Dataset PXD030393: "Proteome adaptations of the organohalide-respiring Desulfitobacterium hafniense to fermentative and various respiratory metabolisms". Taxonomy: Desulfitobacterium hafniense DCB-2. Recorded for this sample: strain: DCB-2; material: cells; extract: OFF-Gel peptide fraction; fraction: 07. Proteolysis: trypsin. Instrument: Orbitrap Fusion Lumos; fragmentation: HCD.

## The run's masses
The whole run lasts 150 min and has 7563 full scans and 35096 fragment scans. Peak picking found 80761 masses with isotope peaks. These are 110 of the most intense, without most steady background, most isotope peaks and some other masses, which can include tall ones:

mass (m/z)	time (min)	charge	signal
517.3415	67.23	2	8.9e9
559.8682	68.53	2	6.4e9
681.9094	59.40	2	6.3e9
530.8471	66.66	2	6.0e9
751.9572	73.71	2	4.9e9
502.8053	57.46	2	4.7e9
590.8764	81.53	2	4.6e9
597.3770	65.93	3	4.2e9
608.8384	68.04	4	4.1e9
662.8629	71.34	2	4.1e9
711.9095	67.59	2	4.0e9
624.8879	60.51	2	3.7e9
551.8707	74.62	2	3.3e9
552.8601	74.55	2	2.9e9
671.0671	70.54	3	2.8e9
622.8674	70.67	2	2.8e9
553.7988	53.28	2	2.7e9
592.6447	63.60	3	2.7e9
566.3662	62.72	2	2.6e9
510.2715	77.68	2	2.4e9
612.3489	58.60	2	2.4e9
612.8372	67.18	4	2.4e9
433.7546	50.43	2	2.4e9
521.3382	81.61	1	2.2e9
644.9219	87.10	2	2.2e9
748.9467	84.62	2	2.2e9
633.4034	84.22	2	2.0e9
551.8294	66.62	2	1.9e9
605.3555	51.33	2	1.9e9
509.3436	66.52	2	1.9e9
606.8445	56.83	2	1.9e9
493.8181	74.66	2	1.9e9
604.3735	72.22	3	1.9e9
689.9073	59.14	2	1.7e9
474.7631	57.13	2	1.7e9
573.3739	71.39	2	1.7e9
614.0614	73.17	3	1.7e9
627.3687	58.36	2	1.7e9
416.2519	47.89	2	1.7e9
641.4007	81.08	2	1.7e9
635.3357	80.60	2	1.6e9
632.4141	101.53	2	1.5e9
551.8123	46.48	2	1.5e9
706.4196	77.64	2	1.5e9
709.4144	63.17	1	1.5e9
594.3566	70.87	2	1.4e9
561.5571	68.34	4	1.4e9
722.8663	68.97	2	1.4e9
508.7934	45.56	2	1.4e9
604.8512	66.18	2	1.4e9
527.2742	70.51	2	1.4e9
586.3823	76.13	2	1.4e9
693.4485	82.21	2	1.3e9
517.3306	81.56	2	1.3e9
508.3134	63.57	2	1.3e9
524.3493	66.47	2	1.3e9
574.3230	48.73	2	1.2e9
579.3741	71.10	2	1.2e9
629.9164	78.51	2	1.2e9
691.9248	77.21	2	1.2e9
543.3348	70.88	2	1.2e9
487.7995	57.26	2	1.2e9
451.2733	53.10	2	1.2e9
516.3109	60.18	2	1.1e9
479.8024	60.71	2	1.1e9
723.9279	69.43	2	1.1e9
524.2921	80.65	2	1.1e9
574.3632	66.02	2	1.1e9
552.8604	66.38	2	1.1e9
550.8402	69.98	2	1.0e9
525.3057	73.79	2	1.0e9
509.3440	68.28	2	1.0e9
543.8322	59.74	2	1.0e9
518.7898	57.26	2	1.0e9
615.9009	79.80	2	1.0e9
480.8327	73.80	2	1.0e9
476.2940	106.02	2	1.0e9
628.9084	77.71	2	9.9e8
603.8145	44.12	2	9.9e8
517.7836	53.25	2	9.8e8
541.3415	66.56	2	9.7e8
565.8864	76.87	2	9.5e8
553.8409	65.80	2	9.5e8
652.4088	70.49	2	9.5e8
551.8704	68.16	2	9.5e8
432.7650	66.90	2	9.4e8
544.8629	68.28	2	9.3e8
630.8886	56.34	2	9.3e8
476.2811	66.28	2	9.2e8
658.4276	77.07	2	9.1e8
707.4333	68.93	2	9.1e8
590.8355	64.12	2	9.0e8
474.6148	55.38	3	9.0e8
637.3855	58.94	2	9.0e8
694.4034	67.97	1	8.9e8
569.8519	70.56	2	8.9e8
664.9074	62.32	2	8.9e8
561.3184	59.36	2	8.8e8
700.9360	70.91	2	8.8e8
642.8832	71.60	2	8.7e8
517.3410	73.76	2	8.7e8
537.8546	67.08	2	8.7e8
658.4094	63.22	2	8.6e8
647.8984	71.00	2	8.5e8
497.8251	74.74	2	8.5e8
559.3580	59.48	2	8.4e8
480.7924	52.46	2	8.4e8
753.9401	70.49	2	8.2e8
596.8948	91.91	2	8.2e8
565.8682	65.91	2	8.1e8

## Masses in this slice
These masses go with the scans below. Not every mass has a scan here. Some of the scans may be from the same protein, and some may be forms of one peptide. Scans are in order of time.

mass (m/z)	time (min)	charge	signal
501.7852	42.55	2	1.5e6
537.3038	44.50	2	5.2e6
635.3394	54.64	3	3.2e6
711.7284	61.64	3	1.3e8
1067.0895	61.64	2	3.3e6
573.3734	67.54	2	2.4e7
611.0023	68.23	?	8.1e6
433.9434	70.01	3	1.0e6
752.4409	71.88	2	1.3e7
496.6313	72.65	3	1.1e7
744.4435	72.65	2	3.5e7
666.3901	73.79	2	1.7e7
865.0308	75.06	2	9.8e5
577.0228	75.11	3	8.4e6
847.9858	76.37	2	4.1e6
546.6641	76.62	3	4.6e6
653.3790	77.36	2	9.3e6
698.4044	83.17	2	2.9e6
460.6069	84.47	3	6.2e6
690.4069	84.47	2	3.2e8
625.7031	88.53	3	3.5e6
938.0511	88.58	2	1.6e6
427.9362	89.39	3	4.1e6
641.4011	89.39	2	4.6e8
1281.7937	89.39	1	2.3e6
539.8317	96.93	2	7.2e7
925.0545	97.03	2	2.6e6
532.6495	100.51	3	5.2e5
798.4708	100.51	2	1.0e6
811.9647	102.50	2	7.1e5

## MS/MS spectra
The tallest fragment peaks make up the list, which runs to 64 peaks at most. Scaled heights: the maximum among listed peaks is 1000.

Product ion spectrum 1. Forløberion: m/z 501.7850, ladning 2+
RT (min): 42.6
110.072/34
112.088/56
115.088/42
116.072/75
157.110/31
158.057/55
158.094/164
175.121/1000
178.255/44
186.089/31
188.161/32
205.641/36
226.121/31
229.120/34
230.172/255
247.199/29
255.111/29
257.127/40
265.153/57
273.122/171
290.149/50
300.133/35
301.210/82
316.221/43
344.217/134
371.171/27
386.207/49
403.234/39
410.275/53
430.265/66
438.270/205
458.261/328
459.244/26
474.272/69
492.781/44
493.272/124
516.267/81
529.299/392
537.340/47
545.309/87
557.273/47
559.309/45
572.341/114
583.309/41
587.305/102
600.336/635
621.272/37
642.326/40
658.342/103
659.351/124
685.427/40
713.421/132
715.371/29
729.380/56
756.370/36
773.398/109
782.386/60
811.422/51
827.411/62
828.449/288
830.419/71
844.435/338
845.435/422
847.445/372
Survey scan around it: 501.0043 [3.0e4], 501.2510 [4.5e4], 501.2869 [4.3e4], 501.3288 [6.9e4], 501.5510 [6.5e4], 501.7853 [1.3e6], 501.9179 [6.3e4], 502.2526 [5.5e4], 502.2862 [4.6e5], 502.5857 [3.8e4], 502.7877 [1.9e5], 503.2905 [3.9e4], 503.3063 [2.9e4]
Interpreted peaks: 175.121 -> y1, 600.336 -> b4, 529.299 -> b3, 458.261 -> b2, 828.449 -> b6, 230.172 -> intact tag, 273.122 -> y2-NH3, 158.094 -> y1-NH3, 344.217 -> b1, 713.421 -> b5, 493.272 -> p-NH3 2+, 659.351 -> y6, 572.341 -> a4, 545.309 -> y5, 474.272 -> y4, 430.265 -> a2, 112.088 -> immonium R-NH3, 811.422 -> b6-NH3, 290.149 -> y2, 386.207 -> y3-NH3, 492.781 -> p-H2O 2+, 316.221 -> a1, 583.309 -> b4-NH3, 257.127 -> NAA internal, 642.326 -> y6-NH3, 685.427 -> a5, 403.234 -> y3, 229.120 -> ID internal, 157.110 -> y1-H2O, 186.089 -> NA internal
Likeliest peptide: [+229.1629]-NNAAIDR
Assignment confidence: firm
Source protein: Pyruvate:ferredoxin oxidoreductase (Dhaf_0054, B8FY18)

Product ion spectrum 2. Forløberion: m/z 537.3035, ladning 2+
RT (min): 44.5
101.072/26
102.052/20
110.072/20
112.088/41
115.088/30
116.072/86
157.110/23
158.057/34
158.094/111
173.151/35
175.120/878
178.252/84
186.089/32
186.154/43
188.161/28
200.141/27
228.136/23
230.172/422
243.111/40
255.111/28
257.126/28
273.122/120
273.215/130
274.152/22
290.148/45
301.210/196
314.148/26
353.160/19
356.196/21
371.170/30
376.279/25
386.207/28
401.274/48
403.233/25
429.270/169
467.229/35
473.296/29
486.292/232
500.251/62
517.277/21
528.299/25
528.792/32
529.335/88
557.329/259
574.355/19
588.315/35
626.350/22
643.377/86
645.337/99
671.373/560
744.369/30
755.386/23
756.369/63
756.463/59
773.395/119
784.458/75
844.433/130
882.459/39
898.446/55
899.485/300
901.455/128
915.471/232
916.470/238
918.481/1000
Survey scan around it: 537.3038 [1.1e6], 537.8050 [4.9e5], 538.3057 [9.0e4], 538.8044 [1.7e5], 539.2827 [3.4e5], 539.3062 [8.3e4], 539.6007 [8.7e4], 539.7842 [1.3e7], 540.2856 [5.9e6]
Interpreted peaks: 175.120 -> y1, 671.373 -> b5, 230.172 -> intact tag, 899.485 -> b7, 557.329 -> b4, 486.292 -> b3, 301.210 -> b1, 429.270 -> b2, 273.215 -> a1, 273.122 -> y2-NH3, 773.395 -> y7, 158.094 -> y1-NH3, 645.337 -> y6, 529.335 -> a4, 643.377 -> a5, 784.458 -> b6, 756.369 -> y7-NH3, 500.251 -> y4-NH3, 756.463 -> a6, 401.274 -> a2, 290.148 -> y2, 112.088 -> immonium R-NH3, 243.111 -> GAN internal, 882.459 -> b7-NH3, 588.315 -> y5, 528.792 -> p-NH3 2+, 186.089 -> QG internal, 371.170 -> QGAN internal, 386.207 -> y3-NH3, 257.126 -> QGA internal, 200.141 -> NI-CO internal, 101.072 -> immonium Q, 528.299 -> p-H2O 2+, 403.233 -> y3, 228.136 -> NI internal, 157.110 -> y1-H2O, 755.386 -> y7-H2O, 356.196 -> GANI internal, 517.277 -> y4
Likeliest peptide: [+229.1629]-AQGANIDR
Assignment confidence: firm
Source protein: Trigger factor domain protein (Dhaf_0699, B8FVX7)

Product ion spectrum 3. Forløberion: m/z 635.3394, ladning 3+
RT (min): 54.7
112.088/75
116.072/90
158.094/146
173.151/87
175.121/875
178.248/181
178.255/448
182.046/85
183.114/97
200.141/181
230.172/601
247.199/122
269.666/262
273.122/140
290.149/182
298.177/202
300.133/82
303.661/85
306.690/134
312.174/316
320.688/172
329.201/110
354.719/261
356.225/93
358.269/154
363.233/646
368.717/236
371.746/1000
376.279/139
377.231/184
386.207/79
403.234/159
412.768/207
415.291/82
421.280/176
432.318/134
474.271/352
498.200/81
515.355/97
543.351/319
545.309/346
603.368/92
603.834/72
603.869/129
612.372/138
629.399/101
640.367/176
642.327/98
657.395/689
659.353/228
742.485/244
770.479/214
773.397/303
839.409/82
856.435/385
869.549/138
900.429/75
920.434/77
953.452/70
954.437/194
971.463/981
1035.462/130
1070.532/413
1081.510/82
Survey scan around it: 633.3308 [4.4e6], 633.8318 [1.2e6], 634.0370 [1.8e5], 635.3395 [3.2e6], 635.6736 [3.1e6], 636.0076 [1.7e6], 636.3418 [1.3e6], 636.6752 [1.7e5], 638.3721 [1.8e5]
Relative to scan 1, the neutral mass is about 901.44 Da heavier. The peaks in common include that scan's y1, y2, y3, y4, y5 and y6.
Interpreted peaks: 971.463 -> y9-CH4SO, 175.121 -> y1, 657.395 -> b4, 230.172 -> intact tag, 1070.532 -> y10-CH4SO, 856.435 -> y8-CH4SO, 474.271 -> y4, 545.309 -> y5, 543.351 -> b3, 773.397 -> y7, 742.485 -> a5, 659.353 -> y6, 770.479 -> b5, 377.231 -> b5-NH3 2+, 290.149 -> y2, 640.367 -> b4-NH3, 320.688 -> b4-NH3 2+, 403.234 -> y3, 358.269 -> b1, 158.094 -> y1-NH3, 273.122 -> y2-NH3, 869.549 -> b6, 1035.462 -> y9, 329.201 -> b4 2+, 629.399 -> a4, 642.327 -> y6-NH3, 515.355 -> a3, 415.291 -> b2, 300.133 -> GQN internal, 386.207 -> y3-NH3, 920.434 -> y8, 112.088 -> immonium R-NH3
Likeliest peptide: [+229.1629]-KGQNIVDM[+15.9949]NNAAIDR
Assignment confidence: tentative
Close rivals: K[+229.1629]GQNIVDM[+15.9949]NNAAIDR [tentative]
Source protein: Pyruvate:ferredoxin oxidoreductase (Dhaf_0054, B8FY18)

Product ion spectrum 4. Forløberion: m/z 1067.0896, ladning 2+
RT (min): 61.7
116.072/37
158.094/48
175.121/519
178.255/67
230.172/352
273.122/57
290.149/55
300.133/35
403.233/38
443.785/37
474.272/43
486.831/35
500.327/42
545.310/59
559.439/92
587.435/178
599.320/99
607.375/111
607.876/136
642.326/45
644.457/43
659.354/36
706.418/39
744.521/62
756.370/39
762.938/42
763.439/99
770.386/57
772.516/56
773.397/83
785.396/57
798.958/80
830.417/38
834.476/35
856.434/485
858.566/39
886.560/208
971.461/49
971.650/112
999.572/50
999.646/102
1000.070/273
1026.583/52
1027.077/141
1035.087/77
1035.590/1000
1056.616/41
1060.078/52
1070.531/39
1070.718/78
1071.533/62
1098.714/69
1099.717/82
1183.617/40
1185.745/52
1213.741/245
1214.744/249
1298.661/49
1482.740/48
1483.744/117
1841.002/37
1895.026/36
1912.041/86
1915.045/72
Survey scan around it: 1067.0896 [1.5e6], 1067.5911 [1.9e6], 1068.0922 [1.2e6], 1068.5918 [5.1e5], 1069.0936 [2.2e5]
Relative to scan 1, the neutral mass is about 1130.61 Da heavier. Recurring here: that scan's y1, y2, y3, y4, y5 and y6.
Interpreted peaks: 175.121 -> y1, 856.434 -> y8-CH4SO, 230.172 -> intact tag, 1214.744 -> b7 iso1, 1213.741 -> b7, 886.560 -> b4, 587.435 -> b1, 607.876 -> b7 2+ iso1, 971.650 -> a5, 607.375 -> b7 2+, 999.646 -> b5, 559.439 -> a1, 773.397 -> y7, 1099.717 -> b6 iso1, 1070.718 -> a6, 1035.087 -> p-CH4SO 2+, 1098.714 -> b6, 744.521 -> a3, 545.310 -> y5, 273.122 -> y2-NH3, 772.516 -> b3, 290.149 -> y2, 1185.745 -> a7, 971.461 -> y9-CH4SO, 158.094 -> y1-NH3, 1482.740 -> y14-CH4SO, 642.326 -> y6-NH3, 474.272 -> y4, 644.457 -> b2, 1183.617 -> y11-CH4SO, 1070.531 -> y10-CH4SO, 858.566 -> a4, 756.370 -> y7-NH3, 403.233 -> y3, 659.354 -> y6, 300.133 -> GQN internal
Likeliest peptide: [+229.1629]-K[+229.1629]GQNIVDM[+15.9949]NNAAIDR
Assignment confidence: firm
Source protein: Pyruvate:ferredoxin oxidoreductase (Dhaf_0054, B8FY18)

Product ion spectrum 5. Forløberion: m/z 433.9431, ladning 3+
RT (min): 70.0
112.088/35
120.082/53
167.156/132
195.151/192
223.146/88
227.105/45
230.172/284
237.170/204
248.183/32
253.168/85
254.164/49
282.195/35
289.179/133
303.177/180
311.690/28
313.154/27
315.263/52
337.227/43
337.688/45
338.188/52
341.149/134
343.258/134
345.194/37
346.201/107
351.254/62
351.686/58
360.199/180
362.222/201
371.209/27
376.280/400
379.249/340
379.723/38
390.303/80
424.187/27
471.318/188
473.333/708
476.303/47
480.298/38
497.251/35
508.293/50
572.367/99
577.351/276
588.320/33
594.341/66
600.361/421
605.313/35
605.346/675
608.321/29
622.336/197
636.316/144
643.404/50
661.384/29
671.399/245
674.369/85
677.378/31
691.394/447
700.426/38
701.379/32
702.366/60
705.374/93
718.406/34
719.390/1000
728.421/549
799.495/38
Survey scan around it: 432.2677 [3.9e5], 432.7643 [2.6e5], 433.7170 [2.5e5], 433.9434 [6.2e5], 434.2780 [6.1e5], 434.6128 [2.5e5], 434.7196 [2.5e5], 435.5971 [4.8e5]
Interpreted peaks: none made
Likeliest peptide: none found

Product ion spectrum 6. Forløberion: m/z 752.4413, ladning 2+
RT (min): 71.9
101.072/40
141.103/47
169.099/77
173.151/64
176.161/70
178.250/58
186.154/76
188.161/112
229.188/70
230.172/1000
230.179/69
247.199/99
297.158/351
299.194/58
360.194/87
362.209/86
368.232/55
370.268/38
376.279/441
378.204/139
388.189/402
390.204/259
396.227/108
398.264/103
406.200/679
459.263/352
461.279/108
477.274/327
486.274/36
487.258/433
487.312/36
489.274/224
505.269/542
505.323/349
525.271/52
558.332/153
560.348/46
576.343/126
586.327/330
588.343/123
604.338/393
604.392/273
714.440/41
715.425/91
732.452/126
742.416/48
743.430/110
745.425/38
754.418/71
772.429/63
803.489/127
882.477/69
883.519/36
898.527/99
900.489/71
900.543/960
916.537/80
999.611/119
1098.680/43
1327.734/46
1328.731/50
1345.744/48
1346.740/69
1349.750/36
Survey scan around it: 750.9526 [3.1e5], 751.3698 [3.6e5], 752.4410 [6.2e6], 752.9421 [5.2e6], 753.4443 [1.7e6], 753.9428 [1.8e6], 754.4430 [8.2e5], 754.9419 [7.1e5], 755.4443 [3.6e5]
Interpreted peaks: none made
Likeliest peptide: not identified

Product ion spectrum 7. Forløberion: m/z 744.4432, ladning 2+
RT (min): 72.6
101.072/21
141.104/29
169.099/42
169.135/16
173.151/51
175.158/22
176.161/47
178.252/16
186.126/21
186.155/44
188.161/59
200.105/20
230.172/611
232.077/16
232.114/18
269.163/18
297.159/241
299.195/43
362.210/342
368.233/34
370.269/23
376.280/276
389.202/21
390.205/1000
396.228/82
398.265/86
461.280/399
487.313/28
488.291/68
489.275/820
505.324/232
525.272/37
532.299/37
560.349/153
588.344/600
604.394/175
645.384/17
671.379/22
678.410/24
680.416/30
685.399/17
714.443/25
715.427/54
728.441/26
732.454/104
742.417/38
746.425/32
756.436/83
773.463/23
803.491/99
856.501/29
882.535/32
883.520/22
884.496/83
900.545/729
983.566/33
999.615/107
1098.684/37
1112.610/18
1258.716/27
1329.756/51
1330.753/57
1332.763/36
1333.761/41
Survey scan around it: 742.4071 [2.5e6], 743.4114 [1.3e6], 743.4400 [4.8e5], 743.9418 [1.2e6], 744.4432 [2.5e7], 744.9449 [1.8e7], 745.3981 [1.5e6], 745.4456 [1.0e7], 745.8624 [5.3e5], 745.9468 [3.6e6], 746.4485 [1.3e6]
Interpreted peaks: 390.205 -> b1, 489.275 -> b2, 900.545 -> y6, 230.172 -> intact tag, 588.344 -> b3, 461.280 -> a2, 362.210 -> a1, 376.280 -> y1, 297.159 -> PAQ internal, 505.324 -> y2, 604.394 -> y3, 560.349 -> a3, 999.615 -> y7, 732.454 -> y4, 803.491 -> y5, 756.436 -> b5, 884.496 -> b6, 396.228 -> VPAQ internal, 715.427 -> y4-NH3, 169.099 -> PA internal, 525.272 -> PAQVE internal, 1098.684 -> y8, 983.566 -> b7, 882.535 -> y6-H2O, 141.104 -> PA-CO internal, 856.501 -> a6, 487.313 -> y2-H2O, 728.441 -> a5, 714.443 -> y4-H2O, 883.520 -> y6-NH3, 101.072 -> immonium Q, 200.105 -> AQ internal, 1112.610 -> b8, 685.399 -> b4
Likeliest peptide: [+229.1629]-C[+57.0215]VVPAQVEK[+229.1629]
Assignment confidence: firm
Source protein: Beta sliding clamp (Dhaf_0002, B8FXW7)

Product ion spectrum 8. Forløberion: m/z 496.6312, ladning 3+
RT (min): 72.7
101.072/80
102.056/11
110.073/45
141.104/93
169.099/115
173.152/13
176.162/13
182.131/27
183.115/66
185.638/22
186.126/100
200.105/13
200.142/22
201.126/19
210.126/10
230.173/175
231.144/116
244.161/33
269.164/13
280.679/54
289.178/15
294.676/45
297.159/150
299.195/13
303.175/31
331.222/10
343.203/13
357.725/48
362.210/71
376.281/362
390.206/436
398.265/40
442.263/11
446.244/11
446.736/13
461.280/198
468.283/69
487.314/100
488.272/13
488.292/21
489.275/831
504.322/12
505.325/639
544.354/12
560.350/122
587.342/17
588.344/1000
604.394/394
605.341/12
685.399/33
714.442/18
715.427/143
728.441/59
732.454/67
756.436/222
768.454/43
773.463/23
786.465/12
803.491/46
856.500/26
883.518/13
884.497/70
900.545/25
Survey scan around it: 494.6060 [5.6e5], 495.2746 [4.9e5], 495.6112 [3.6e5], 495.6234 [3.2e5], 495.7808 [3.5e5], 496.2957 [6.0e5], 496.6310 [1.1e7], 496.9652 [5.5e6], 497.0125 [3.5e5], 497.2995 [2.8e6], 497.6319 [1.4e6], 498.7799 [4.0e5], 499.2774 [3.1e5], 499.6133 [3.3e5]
Same neutral mass as scan 7, in a different charge state and at about the same time. The peaks in common include that scan's b5, b6, y1, y2, y3, y4, y5 and y6.
Interpreted peaks: 588.344 -> b3, 489.275 -> b2, 505.325 -> y2, 390.206 -> b1, 604.394 -> y3, 376.281 -> y1, 756.436 -> b5, 461.280 -> a2, 230.173 -> intact tag, 297.159 -> PAQ internal, 715.427 -> y4-NH3, 560.350 -> a3, 169.099 -> PA internal, 487.314 -> y2-H2O, 141.104 -> PA-CO internal, 101.072 -> immonium Q, 362.210 -> a1, 884.497 -> b6, 732.454 -> y4, 728.441 -> a5, 357.725 -> y4-H2O 2+, 803.491 -> y5, 244.161 -> y2-H2O 2+, 685.399 -> b4, 856.500 -> a6, 900.545 -> y6, 714.442 -> y4-H2O, 200.105 -> AQ internal, 883.518 -> y6-NH3, 786.465 -> y5-NH3, 442.263 -> y6-NH3 2+, 102.056 -> immonium E
Likeliest peptide: [+229.1629]-C[+57.0215]VVPAQVEK[+229.1629]
Assignment confidence: firm
Source protein: Beta sliding clamp (Dhaf_0002, B8FXW7)

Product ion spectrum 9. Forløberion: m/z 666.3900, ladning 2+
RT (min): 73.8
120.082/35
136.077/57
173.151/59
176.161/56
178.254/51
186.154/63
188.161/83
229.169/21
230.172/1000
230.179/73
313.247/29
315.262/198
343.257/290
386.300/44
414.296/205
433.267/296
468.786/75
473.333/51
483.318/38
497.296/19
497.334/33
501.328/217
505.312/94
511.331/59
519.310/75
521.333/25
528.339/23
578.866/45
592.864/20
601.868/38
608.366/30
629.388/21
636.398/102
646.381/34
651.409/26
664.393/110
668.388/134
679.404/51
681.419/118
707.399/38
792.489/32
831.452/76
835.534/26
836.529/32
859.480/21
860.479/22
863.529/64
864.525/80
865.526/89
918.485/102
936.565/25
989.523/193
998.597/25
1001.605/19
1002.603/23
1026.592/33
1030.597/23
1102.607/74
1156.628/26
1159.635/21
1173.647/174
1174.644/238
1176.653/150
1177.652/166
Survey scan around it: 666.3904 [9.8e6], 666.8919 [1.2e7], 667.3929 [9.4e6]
Interpreted peaks: 230.172 -> intact tag, 343.257 -> b1, 501.328 -> b3, 414.296 -> b2, 315.262 -> a1, 989.523 -> y6, 668.388 -> y3, 664.393 -> b4, 636.398 -> a4, 918.485 -> y5, 831.452 -> y4, 511.331 -> b5 2+, 136.077 -> immonium Y, 473.333 -> a3, 679.404 -> ASYK[+229.1629] internal, 386.300 -> a2, 483.318 -> b3-H2O, 646.381 -> b4-H2O, 608.366 -> SYK[+229.1629] internal, 592.864 -> b6 2+
Likeliest peptide: [+229.1629]-LASYK[+229.1629]YE
Assignment confidence: firm
Source protein: Pyruvate:ferredoxin oxidoreductase (Dhaf_0054, B8FY18)

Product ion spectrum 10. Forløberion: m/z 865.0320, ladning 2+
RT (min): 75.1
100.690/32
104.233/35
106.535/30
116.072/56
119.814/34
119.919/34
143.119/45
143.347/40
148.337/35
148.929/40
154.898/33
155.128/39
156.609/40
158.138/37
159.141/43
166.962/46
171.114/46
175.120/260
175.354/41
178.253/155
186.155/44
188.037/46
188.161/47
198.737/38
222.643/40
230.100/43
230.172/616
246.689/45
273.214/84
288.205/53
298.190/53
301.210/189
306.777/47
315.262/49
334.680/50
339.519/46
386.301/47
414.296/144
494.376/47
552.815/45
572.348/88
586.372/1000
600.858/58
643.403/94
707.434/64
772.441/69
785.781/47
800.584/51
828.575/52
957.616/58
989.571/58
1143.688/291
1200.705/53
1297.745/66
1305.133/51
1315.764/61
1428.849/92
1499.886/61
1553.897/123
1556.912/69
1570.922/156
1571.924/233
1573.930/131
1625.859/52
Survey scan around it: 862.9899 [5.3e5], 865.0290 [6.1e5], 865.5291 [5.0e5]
Interpreted peaks: 586.372 -> y5, 230.172 -> intact tag, 1143.688 -> b7, 175.120 -> y1, 301.210 -> b1, 414.296 -> b2, 1428.849 -> y11, 572.348 -> b7 2+, 273.214 -> a1, 772.441 -> y7, 1297.745 -> y10-H2O, 1315.764 -> y10, 957.616 -> b5, 600.858 -> b8 2+, 1200.705 -> b8, 288.205 -> y2, 828.575 -> b4, 800.584 -> a4, 386.301 -> a2, 171.114 -> LG internal, 143.119 -> LG-CO internal
Likeliest peptide: [+229.1629]-ALGK[+229.1629]EADGLQLR
Assignment confidence: firm
Source protein: Pyruvate:ferredoxin oxidoreductase (Dhaf_0054, B8FY18)

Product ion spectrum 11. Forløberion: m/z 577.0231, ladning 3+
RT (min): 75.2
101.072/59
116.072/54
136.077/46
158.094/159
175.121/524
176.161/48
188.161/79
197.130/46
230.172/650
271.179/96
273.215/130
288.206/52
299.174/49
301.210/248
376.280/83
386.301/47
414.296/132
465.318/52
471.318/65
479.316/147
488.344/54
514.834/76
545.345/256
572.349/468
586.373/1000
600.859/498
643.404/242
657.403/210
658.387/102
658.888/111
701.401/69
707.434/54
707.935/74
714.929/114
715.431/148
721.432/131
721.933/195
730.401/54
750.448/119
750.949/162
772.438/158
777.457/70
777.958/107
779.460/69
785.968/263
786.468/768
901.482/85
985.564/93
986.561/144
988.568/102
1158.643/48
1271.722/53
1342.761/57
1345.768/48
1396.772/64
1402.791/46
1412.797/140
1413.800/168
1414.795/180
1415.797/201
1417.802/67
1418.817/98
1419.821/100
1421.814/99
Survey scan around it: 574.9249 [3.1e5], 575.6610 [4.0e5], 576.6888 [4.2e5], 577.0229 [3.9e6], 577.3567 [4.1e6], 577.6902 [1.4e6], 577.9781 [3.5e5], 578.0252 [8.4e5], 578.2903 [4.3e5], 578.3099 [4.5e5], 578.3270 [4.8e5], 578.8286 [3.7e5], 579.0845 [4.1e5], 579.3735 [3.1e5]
Same neutral mass as scan 10, in a different charge state and at about the same time. The peaks in common include scan 10's b1, b2, b7 2+, b8 2+, y1, y2, y5 and y7.
Interpreted peaks: 586.373 -> y5, 230.172 -> intact tag, 175.121 -> y1, 600.859 -> b8 2+, 572.349 -> b7 2+, 301.210 -> b1, 657.403 -> b9 2+, 721.933 -> b10 2+ iso1, 158.094 -> y1-NH3, 772.438 -> y7, 715.431 -> y11 2+ iso1, 479.316 -> b5 2+, 414.296 -> b2, 721.432 -> b10 2+, 273.215 -> a1, 714.929 -> y11 2+, 658.888 -> y10 2+ iso1, 658.387 -> y10 2+, 271.179 -> y2-NH3, 901.482 -> y8, 514.834 -> b6 2+, 701.401 -> y6, 471.318 -> b3, 101.072 -> immonium Q, 288.206 -> y2, 299.174 -> GLQ internal, 386.301 -> a2
Likeliest peptide: [+229.1629]-ALGK[+229.1629]EADGLQLR
Assignment confidence: firm
Source protein: Pyruvate:ferredoxin oxidoreductase (Dhaf_0054, B8FY18)

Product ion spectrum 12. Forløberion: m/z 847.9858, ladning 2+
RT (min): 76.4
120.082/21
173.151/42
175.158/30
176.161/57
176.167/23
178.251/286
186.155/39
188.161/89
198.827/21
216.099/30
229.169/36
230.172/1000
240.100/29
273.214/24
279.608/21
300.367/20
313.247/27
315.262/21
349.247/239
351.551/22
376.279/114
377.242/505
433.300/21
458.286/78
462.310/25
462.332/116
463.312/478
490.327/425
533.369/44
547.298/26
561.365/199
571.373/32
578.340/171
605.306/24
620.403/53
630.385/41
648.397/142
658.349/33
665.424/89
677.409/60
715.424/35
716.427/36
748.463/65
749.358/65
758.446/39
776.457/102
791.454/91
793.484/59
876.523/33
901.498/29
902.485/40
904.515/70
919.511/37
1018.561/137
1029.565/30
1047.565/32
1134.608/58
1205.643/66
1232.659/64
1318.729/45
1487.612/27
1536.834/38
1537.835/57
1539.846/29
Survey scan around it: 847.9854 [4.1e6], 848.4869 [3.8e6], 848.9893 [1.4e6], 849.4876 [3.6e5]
Interpreted peaks: 230.172 -> intact tag, 377.242 -> b1, 463.312 -> y2, 490.327 -> b2, 349.247 -> a1, 561.365 -> b3, 578.340 -> y3, 648.397 -> b4, 1018.561 -> b7, 462.332 -> a2, 376.279 -> y1, 776.457 -> b5, 791.454 -> y5, 904.515 -> b6, 1205.643 -> y9, 748.463 -> a5, 1232.659 -> b9, 677.409 -> y4, 1134.608 -> y8, 620.403 -> a4, 1318.729 -> y10, 533.369 -> a3, 630.385 -> b4-H2O, 902.485 -> y6-NH3, 758.446 -> b5-H2O, 919.511 -> y6, 876.523 -> a6, 1047.565 -> y7, 1029.565 -> y7-H2O, 216.099 -> SQ internal, 901.498 -> y6-H2O, 120.082 -> immonium F
Likeliest peptide: [+229.1629]-FLASQQNVDSK[+229.1629]
Assignment confidence: firm
Source protein: Endolytic murein transglycosylase (mltG, B8FQB6)

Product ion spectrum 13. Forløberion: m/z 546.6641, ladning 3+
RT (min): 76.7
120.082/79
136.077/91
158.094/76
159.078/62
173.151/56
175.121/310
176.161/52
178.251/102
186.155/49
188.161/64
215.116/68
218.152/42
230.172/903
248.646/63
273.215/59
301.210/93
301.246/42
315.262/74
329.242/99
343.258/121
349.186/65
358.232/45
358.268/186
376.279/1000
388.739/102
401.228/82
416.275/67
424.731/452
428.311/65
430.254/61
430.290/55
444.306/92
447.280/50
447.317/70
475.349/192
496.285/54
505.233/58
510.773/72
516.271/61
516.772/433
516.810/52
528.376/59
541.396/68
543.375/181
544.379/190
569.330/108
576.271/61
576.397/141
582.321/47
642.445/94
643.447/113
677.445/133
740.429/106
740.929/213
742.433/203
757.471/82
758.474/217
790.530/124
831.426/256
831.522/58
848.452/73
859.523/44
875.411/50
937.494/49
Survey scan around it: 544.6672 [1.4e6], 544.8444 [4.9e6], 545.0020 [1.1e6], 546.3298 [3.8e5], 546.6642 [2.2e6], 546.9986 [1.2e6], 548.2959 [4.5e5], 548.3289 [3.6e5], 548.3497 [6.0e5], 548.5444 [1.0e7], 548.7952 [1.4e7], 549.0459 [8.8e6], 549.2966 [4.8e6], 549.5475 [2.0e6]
Interpreted peaks: 376.279 -> y1, 230.172 -> intact tag, 424.731 -> b5 2+, 831.426 -> b5-NH3, 475.349 -> y2, 358.268 -> y1-H2O, 576.397 -> y3, 677.445 -> y4, 790.530 -> y5, 569.330 -> b3-NH3, 301.210 -> b1, 120.082 -> immonium F, 848.452 -> b5, 430.254 -> b2, 273.215 -> a1, 582.321 -> b8 2+
Likeliest peptide: [+229.1629]-AERFDITTVK[+229.1629]
Assignment confidence: firm
Source protein: Pyruvate:ferredoxin oxidoreductase (Dhaf_0054, B8FY18)

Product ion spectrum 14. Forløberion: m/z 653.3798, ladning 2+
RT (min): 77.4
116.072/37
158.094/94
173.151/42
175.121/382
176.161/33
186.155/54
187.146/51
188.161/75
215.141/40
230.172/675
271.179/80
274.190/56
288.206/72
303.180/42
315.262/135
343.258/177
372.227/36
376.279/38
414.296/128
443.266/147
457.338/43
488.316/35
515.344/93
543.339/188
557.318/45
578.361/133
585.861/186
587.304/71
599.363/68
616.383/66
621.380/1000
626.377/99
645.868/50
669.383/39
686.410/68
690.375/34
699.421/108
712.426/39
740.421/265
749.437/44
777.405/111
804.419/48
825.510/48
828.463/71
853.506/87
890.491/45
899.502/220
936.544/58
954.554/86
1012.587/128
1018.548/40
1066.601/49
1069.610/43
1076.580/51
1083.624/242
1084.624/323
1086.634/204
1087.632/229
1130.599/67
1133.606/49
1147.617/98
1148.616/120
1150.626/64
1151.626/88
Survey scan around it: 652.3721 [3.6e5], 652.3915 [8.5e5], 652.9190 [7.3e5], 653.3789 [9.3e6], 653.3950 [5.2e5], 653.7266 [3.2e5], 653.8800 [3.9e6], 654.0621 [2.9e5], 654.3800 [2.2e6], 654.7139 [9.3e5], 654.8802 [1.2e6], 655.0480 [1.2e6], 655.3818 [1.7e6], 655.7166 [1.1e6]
Interpreted peaks: 621.380 -> p-CH4SO 2+, 230.172 -> intact tag, 175.121 -> y1, 740.421 -> b5-CH4SO, 899.502 -> b6-H2O, 543.339 -> b3, 343.258 -> b1, 315.262 -> a1, 414.296 -> b2, 699.421 -> y6-CH4SO, 626.377 -> b4-CH4SO, 158.094 -> y1-NH3, 515.344 -> a3, 853.506 -> b6-CH4SO, 954.554 -> b7-CH4SO, 271.179 -> y2-NH3, 288.206 -> y2, 828.463 -> y7-CH4SO, 616.383 -> y5, 804.419 -> b5, 1018.548 -> b7, 372.227 -> y3-NH3, 690.375 -> b4
Likeliest peptide: [+229.1629]-LAEM[+15.9949]NLTLR
Assignment confidence: firm
Source protein: Endolytic murein transglycosylase (mltG, B8FQB6)

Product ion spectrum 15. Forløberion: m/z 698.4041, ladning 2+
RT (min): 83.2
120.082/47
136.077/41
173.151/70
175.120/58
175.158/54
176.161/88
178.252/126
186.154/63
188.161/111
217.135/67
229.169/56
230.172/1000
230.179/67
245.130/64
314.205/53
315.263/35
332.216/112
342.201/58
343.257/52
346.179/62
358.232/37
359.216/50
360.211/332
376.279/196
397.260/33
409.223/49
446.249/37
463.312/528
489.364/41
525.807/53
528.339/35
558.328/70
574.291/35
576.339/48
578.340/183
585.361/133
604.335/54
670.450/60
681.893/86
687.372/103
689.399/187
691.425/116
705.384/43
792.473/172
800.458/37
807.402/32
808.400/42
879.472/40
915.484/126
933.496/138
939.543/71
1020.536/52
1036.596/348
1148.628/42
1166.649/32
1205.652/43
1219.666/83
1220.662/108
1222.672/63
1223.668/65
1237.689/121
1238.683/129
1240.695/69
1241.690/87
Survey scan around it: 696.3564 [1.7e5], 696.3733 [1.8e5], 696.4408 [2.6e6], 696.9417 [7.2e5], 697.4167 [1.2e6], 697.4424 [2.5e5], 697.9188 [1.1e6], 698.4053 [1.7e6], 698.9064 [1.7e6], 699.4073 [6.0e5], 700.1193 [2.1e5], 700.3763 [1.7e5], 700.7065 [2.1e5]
Interpreted peaks: none made
Likeliest peptide: none found

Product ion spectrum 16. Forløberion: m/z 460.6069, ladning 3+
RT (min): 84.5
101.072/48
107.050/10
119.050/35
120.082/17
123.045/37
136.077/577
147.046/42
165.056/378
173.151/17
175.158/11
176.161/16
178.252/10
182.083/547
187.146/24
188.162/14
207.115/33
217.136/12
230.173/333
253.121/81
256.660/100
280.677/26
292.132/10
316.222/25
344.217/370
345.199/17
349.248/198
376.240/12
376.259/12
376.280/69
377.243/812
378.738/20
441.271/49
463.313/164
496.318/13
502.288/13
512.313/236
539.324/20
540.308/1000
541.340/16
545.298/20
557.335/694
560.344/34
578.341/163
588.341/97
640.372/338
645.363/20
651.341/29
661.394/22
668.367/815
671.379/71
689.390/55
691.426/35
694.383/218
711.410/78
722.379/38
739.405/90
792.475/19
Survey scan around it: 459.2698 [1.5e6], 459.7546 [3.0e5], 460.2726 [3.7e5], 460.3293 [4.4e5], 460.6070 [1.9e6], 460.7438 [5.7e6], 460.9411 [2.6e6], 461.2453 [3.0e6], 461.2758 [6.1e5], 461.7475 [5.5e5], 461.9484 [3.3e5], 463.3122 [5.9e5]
Interpreted peaks: 344.217 -> b1, 230.173 -> intact tag, 463.313 -> y2, 578.341 -> y3, 588.341 -> b3, 671.379 -> b4-H2O, 376.280 -> y1, 689.390 -> b4, 441.271 -> b2, 691.426 -> y4, 560.344 -> a3, 316.222 -> a1, 661.394 -> a4, 792.475 -> y5, 120.082 -> immonium F
Likeliest peptide: [+229.1629]-NPFTLDSK[+229.1629]
Assignment confidence: good
Source protein: Pyruvate:ferredoxin oxidoreductase (Dhaf_0054, B8FY18)

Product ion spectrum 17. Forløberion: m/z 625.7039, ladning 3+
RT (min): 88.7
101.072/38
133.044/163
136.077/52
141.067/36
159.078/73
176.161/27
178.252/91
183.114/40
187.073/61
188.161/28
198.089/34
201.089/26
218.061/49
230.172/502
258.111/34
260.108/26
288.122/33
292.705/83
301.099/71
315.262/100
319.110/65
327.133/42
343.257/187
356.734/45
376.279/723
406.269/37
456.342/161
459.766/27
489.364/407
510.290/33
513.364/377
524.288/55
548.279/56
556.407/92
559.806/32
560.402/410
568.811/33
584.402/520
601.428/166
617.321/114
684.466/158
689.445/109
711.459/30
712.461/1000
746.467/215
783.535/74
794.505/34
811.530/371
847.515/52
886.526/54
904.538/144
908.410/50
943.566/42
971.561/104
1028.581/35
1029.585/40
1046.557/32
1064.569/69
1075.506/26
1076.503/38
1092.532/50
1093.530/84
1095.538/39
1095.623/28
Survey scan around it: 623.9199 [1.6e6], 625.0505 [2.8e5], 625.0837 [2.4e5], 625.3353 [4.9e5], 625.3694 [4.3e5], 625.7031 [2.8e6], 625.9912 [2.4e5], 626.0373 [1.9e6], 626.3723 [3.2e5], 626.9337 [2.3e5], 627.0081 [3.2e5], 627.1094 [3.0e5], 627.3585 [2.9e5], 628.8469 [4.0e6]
Interpreted peaks: 712.461 -> b5, 376.279 -> y1, 584.402 -> b4, 230.172 -> intact tag, 560.402 -> y3, 489.364 -> y2, 513.364 -> b3, 811.530 -> b6, 746.467 -> y5, 343.257 -> b1, 133.044 -> immonium C(cam), 456.342 -> b2, 684.466 -> a5, 904.538 -> y7, 689.445 -> y4, 971.561 -> b7, 315.262 -> a1, 556.407 -> a4, 783.535 -> a6, 159.078 -> GT internal, 301.099 -> C[+57.0215]GT-H2O internal, 1064.569 -> y8, 319.110 -> C[+57.0215]GT internal, 187.073 -> GE internal, 886.526 -> y7-H2O, 847.515 -> y6, 218.061 -> C[+57.0215]G internal, 943.566 -> a7, 1029.585 -> b8 iso1, 101.072 -> immonium Q, 141.067 -> GT-H2O internal, 1028.581 -> b8, 258.111 -> GEA internal, 794.505 -> b6-NH3, 288.122 -> TGE internal, 1046.557 -> y8-H2O, 201.089 -> EA internal, 260.108 -> VC[+57.0215] internal
Likeliest peptide: [+229.1629]-LLGAQVC[+57.0215]GTGEAIK[+229.1629]
Assignment confidence: firm
Source protein: FAD-dependent pyridine nucleotide-disulphide oxidoreductase (Dhaf_0250, B8G0P9)

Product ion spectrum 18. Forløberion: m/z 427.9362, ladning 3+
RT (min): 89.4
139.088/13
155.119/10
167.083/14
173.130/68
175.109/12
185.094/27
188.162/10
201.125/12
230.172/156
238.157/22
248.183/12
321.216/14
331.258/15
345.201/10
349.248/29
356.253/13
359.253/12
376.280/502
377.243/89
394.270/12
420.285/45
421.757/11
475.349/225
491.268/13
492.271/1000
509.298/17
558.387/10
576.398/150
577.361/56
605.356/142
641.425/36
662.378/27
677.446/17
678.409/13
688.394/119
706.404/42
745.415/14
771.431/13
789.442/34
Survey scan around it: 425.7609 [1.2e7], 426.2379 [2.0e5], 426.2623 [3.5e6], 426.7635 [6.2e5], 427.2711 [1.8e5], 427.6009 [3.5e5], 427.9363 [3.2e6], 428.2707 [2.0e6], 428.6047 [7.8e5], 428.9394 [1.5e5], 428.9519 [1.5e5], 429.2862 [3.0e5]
Compared with scan 13, this peptide measures about 356.18 Da lighter. The peaks in common include scan 13's y1, y2, y3 and y4. Moved by the same mass: that scan's b5 to 492.271 (b2 here).
Interpreted peaks: 492.271 -> b2, 376.280 -> y1, 475.349 -> y2, 230.172 -> intact tag, 576.398 -> y3, 605.356 -> b3, 688.394 -> b4-H2O, 377.243 -> b1, 173.130 -> TV-CO internal, 577.361 -> a3, 706.404 -> b4, 789.442 -> b5-H2O, 349.248 -> a1, 677.446 -> y4, 678.409 -> a4, 201.125 -> TV internal, 359.253 -> y1-NH3, 558.387 -> y3-H2O
Likeliest peptide: [+229.1629]-FDITTVK[+229.1629]
Assignment confidence: firm
Source protein: Pyruvate:ferredoxin oxidoreductase (Dhaf_0054, B8FY18)

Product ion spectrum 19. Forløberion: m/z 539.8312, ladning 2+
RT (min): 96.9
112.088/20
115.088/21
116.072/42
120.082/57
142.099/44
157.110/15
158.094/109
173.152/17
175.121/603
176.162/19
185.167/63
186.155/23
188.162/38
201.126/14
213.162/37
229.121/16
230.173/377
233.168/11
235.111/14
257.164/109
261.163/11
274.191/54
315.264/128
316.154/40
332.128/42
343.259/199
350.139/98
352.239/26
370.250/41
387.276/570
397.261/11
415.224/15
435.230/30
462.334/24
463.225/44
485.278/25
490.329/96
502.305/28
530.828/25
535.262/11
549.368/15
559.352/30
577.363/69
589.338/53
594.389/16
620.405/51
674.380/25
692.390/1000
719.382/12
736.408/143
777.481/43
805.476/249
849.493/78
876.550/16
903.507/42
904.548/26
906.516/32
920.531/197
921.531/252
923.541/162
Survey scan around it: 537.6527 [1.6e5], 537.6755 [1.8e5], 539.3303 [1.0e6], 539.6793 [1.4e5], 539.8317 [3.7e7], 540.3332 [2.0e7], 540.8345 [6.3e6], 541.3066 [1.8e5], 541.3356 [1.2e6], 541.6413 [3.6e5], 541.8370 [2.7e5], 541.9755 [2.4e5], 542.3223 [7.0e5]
Interpreted peaks: 692.390 -> b4, 175.121 -> y1, 387.276 -> y3, 230.173 -> intact tag, 805.476 -> b5, 343.259 -> b1, 736.408 -> y6, 315.264 -> a1, 158.094 -> y1-NH3, 257.164 -> y2-NH3, 350.139 -> FSD internal, 490.329 -> b2, 577.363 -> b3, 185.167 -> LV-CO internal, 120.082 -> immonium F, 274.191 -> y2, 589.338 -> y5, 463.225 -> FSDL internal, 777.481 -> a5, 332.128 -> FSD-H2O internal, 370.250 -> y3-NH3, 316.154 -> SDL internal, 213.162 -> LV internal, 559.352 -> b3-H2O, 502.305 -> y4, 904.548 -> b6, 530.828 -> p-H2O 2+, 674.380 -> b4-H2O, 485.278 -> y4-NH3, 462.334 -> a2, 112.088 -> immonium R-NH3, 876.550 -> a6, 229.121 -> DL internal, 415.224 -> SDLV internal, 549.368 -> a3, 157.110 -> y1-H2O, 235.111 -> FS internal, 201.126 -> DL-CO internal, 719.382 -> y6-NH3
Likeliest peptide: [+229.1629]-LFSDLVR
Assignment confidence: firm
Source protein: Beta sliding clamp (Dhaf_0002, B8FXW7)

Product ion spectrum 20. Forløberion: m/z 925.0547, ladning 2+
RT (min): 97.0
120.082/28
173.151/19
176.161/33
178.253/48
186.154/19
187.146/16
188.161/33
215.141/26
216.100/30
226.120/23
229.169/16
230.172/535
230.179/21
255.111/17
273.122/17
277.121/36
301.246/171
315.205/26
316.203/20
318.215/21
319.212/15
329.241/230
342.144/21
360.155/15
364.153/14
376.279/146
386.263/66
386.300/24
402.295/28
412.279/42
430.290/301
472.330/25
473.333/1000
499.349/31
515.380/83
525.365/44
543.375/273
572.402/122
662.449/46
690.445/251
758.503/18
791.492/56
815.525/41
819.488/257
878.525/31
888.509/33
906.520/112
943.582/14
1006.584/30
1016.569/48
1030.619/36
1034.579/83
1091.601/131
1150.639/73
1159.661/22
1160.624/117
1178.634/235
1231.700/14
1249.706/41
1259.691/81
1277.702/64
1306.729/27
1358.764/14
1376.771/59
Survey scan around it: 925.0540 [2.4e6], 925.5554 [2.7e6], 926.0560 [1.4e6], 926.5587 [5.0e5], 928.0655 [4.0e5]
Interpreted peaks: 473.333 -> y2, 230.172 -> intact tag, 430.290 -> b2, 543.375 -> b3, 819.488 -> b5, 690.445 -> b4, 1178.634 -> b9, 329.241 -> b1, 301.246 -> a1, 376.279 -> y1, 1091.601 -> b8, 572.402 -> y3, 1160.624 -> b9-H2O, 906.520 -> b6, 1034.579 -> b7, 515.380 -> a3, 1259.691 -> b10-H2O, 1150.639 -> a9, 1277.702 -> b10, 1376.771 -> b11, 791.492 -> a5, 1016.569 -> b7-H2O, 662.449 -> a4, 525.365 -> b3-H2O, 412.279 -> b2-H2O, 815.525 -> y6, 1249.706 -> a10, 1030.619 -> y8, 277.121 -> FE internal, 888.509 -> b6-H2O, 878.525 -> a6, 1006.584 -> a7, 216.100 -> SQ internal, 120.082 -> immonium F, 402.295 -> a2, 1306.729 -> y10, 215.141 -> TL internal, 1159.661 -> y9, 758.503 -> y5, 273.122 -> SQG internal, 255.111 -> SQG-H2O internal, 187.146 -> TL-CO internal, 360.155 -> SQGS internal, 943.582 -> y7, 364.153 -> FES internal, 1358.764 -> b11-H2O
Likeliest peptide: [+229.1629]-VTLFESQGSVVPK[+229.1629]
Assignment confidence: firm
Source protein: FAD-dependent pyridine nucleotide-disulphide oxidoreductase (Dhaf_0250, B8G0P9)

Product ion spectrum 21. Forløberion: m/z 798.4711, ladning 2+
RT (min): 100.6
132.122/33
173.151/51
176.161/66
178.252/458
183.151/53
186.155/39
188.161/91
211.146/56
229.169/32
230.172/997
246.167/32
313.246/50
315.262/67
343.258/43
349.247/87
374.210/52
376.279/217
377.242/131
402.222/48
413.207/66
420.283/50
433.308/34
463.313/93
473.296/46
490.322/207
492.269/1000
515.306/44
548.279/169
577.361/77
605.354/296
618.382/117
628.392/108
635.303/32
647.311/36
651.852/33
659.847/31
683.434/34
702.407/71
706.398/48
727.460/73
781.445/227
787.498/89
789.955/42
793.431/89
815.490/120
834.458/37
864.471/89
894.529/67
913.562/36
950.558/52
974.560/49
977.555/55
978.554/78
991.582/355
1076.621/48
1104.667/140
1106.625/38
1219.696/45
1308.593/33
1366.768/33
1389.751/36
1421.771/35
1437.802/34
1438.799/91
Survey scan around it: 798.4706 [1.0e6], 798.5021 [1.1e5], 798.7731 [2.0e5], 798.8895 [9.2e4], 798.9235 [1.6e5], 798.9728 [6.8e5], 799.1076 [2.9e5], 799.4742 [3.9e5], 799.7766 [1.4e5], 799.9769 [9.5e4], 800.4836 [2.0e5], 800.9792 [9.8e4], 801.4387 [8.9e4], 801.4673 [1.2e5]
Interpreted peaks: 492.269 -> b2, 230.172 -> intact tag, 991.582 -> y6, 605.354 -> b3, 781.445 -> y4, 376.279 -> y1, 490.322 -> y2, 1104.667 -> y7, 377.242 -> b1, 815.490 -> b5, 618.382 -> y3, 787.498 -> a5, 349.247 -> a1, 978.554 -> b6, 577.361 -> a3, 702.407 -> b4, 894.529 -> y5, 211.146 -> LP internal, 183.151 -> LP-CO internal, 950.558 -> a6, 374.210 -> PLY internal, 974.560 -> y6-NH3, 473.296 -> y2-NH3, 1219.696 -> y8, 789.955 -> p-NH3 2+, 1106.625 -> b7
Likeliest peptide: [+229.1629]-FDLPLYQNK[+229.1629]
Assignment confidence: firm
Source protein: Ig-like, group 2 (Dhaf_4447, B8FVQ0)

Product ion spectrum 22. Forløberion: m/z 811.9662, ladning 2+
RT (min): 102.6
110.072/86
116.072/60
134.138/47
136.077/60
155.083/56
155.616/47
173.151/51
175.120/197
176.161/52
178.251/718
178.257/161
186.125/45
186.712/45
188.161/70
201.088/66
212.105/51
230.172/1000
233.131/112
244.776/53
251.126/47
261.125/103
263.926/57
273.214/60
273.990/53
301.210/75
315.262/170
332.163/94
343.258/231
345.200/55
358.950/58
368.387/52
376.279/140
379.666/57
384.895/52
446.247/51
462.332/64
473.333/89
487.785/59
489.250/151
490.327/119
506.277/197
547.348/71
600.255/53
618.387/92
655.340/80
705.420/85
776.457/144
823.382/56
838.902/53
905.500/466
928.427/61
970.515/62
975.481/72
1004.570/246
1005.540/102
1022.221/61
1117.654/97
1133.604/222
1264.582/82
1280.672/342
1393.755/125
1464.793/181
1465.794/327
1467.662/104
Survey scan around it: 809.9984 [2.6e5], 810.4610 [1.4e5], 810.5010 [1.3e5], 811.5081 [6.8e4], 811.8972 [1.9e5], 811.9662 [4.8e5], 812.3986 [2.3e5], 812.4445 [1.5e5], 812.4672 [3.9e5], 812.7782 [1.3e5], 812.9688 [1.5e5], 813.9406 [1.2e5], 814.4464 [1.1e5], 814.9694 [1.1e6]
Interpreted peaks: 230.172 -> intact tag, 905.500 -> b7, 1280.672 -> y12, 1004.570 -> b8, 343.258 -> b1, 1133.604 -> y11, 175.120 -> y1, 506.277 -> y4, 315.262 -> a1, 489.250 -> y4-NH3, 776.457 -> b6, 490.327 -> b2, 1005.540 -> y9, 1117.654 -> b9, 332.163 -> PYA internal, 618.387 -> b4, 705.420 -> b5, 547.348 -> b3, 462.332 -> a2, 136.077 -> immonium Y
Likeliest peptide: [+229.1629]-LFGASAEVLPYAR
Assignment confidence: firm
Source protein: Multidrug export protein MepA (Dhaf_1652, B8FPH3)

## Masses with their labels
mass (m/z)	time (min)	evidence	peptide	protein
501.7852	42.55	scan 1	[+229.1629]-NNAAIDR	Pyruvate:ferredoxin oxidoreductase (B8FY18)
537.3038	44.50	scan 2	[+229.1629]-AQGANIDR	Trigger factor domain protein (B8FVX7)
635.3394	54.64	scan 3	[+229.1629]-KGQNIVDM[+15.9949]NNAAIDR (site uncertain)	Pyruvate:ferredoxin oxidoreductase (B8FY18)
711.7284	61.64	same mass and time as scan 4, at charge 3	[+229.1629]-K[+229.1629]GQNIVDM[+15.9949]NNAAIDR	Pyruvate:ferredoxin oxidoreductase (B8FY18)
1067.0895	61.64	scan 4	[+229.1629]-K[+229.1629]GQNIVDM[+15.9949]NNAAIDR	Pyruvate:ferredoxin oxidoreductase (B8FY18)
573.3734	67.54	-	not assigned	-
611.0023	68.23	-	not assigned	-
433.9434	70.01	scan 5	not assigned	-
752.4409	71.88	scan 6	not assigned	-
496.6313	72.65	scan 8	[+229.1629]-C[+57.0215]VVPAQVEK[+229.1629]	Beta sliding clamp (B8FXW7)
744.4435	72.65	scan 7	[+229.1629]-C[+57.0215]VVPAQVEK[+229.1629]	Beta sliding clamp (B8FXW7)
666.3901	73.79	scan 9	[+229.1629]-LASYK[+229.1629]YE	Pyruvate:ferredoxin oxidoreductase (B8FY18)
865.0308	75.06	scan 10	[+229.1629]-ALGK[+229.1629]EADGLQLR	Pyruvate:ferredoxin oxidoreductase (B8FY18)
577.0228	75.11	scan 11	[+229.1629]-ALGK[+229.1629]EADGLQLR	Pyruvate:ferredoxin oxidoreductase (B8FY18)
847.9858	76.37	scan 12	[+229.1629]-FLASQQNVDSK[+229.1629]	mltG
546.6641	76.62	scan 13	[+229.1629]-AERFDITTVK[+229.1629]	Pyruvate:ferredoxin oxidoreductase (B8FY18)
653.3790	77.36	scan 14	[+229.1629]-LAEM[+15.9949]NLTLR	mltG
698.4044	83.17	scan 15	not assigned	-
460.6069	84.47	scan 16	[+229.1629]-NPFTLDSK[+229.1629]	Pyruvate:ferredoxin oxidoreductase (B8FY18)
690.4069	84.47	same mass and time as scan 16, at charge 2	[+229.1629]-NPFTLDSK[+229.1629]	Pyruvate:ferredoxin oxidoreductase (B8FY18)
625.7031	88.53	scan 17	[+229.1629]-LLGAQVC[+57.0215]GTGEAIK[+229.1629]	FAD-dependent pyridine nucleotide-disulphide oxidoreductase (B8G0P9)
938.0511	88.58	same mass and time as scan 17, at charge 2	[+229.1629]-LLGAQVC[+57.0215]GTGEAIK[+229.1629]	FAD-dependent pyridine nucleotide-disulphide oxidoreductase (B8G0P9)
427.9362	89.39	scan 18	[+229.1629]-FDITTVK[+229.1629]	Pyruvate:ferredoxin oxidoreductase (B8FY18)
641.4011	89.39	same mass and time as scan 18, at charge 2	[+229.1629]-FDITTVK[+229.1629]	Pyruvate:ferredoxin oxidoreductase (B8FY18)
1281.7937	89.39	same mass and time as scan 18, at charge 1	[+229.1629]-FDITTVK[+229.1629]	Pyruvate:ferredoxin oxidoreductase (B8FY18)
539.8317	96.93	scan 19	[+229.1629]-LFSDLVR	Beta sliding clamp (B8FXW7)
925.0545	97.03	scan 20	[+229.1629]-VTLFESQGSVVPK[+229.1629]	FAD-dependent pyridine nucleotide-disulphide oxidoreductase (B8G0P9)
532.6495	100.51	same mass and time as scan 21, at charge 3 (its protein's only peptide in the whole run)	[+229.1629]-FDLPLYQNK[+229.1629]	Ig-like, group 2 (B8FVQ0) (rests on one peptide)
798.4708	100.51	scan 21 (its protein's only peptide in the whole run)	[+229.1629]-FDLPLYQNK[+229.1629]	Ig-like, group 2 (B8FVQ0) (rests on one peptide)
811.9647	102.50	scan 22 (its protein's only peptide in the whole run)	[+229.1629]-LFGASAEVLPYAR	Multidrug export protein MepA (B8FPH3) (rests on one peptide)

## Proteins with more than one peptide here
- Scans 1, 3, 4, 9, 10, 11, 13, 16 and 18: 7 peptides of Pyruvate:ferredoxin oxidoreductase (Dhaf_0054, B8FY18). These scans cover residues 591-605, 728-739, 790-799, 1115-1122 and 1170-1176 of its 1176 residues.
- Scans 7, 8 and 19: 2 peptides of Beta sliding clamp (Dhaf_0002, B8FXW7). These scans cover residues 55-63 and 73-79 of its 367 residues.
- Scans 12 and 14: 2 peptides of Endolytic murein transglycosylase (mltG, B8FQB6). These scans cover residues 76-86 and 208-216 of its 341 residues.
- Scans 17 and 20: 2 peptides of FAD-dependent pyridine nucleotide-disulphide oxidoreductase (Dhaf_0250, B8G0P9). These scans cover residues 182-194 and 396-409 of its 564 residues.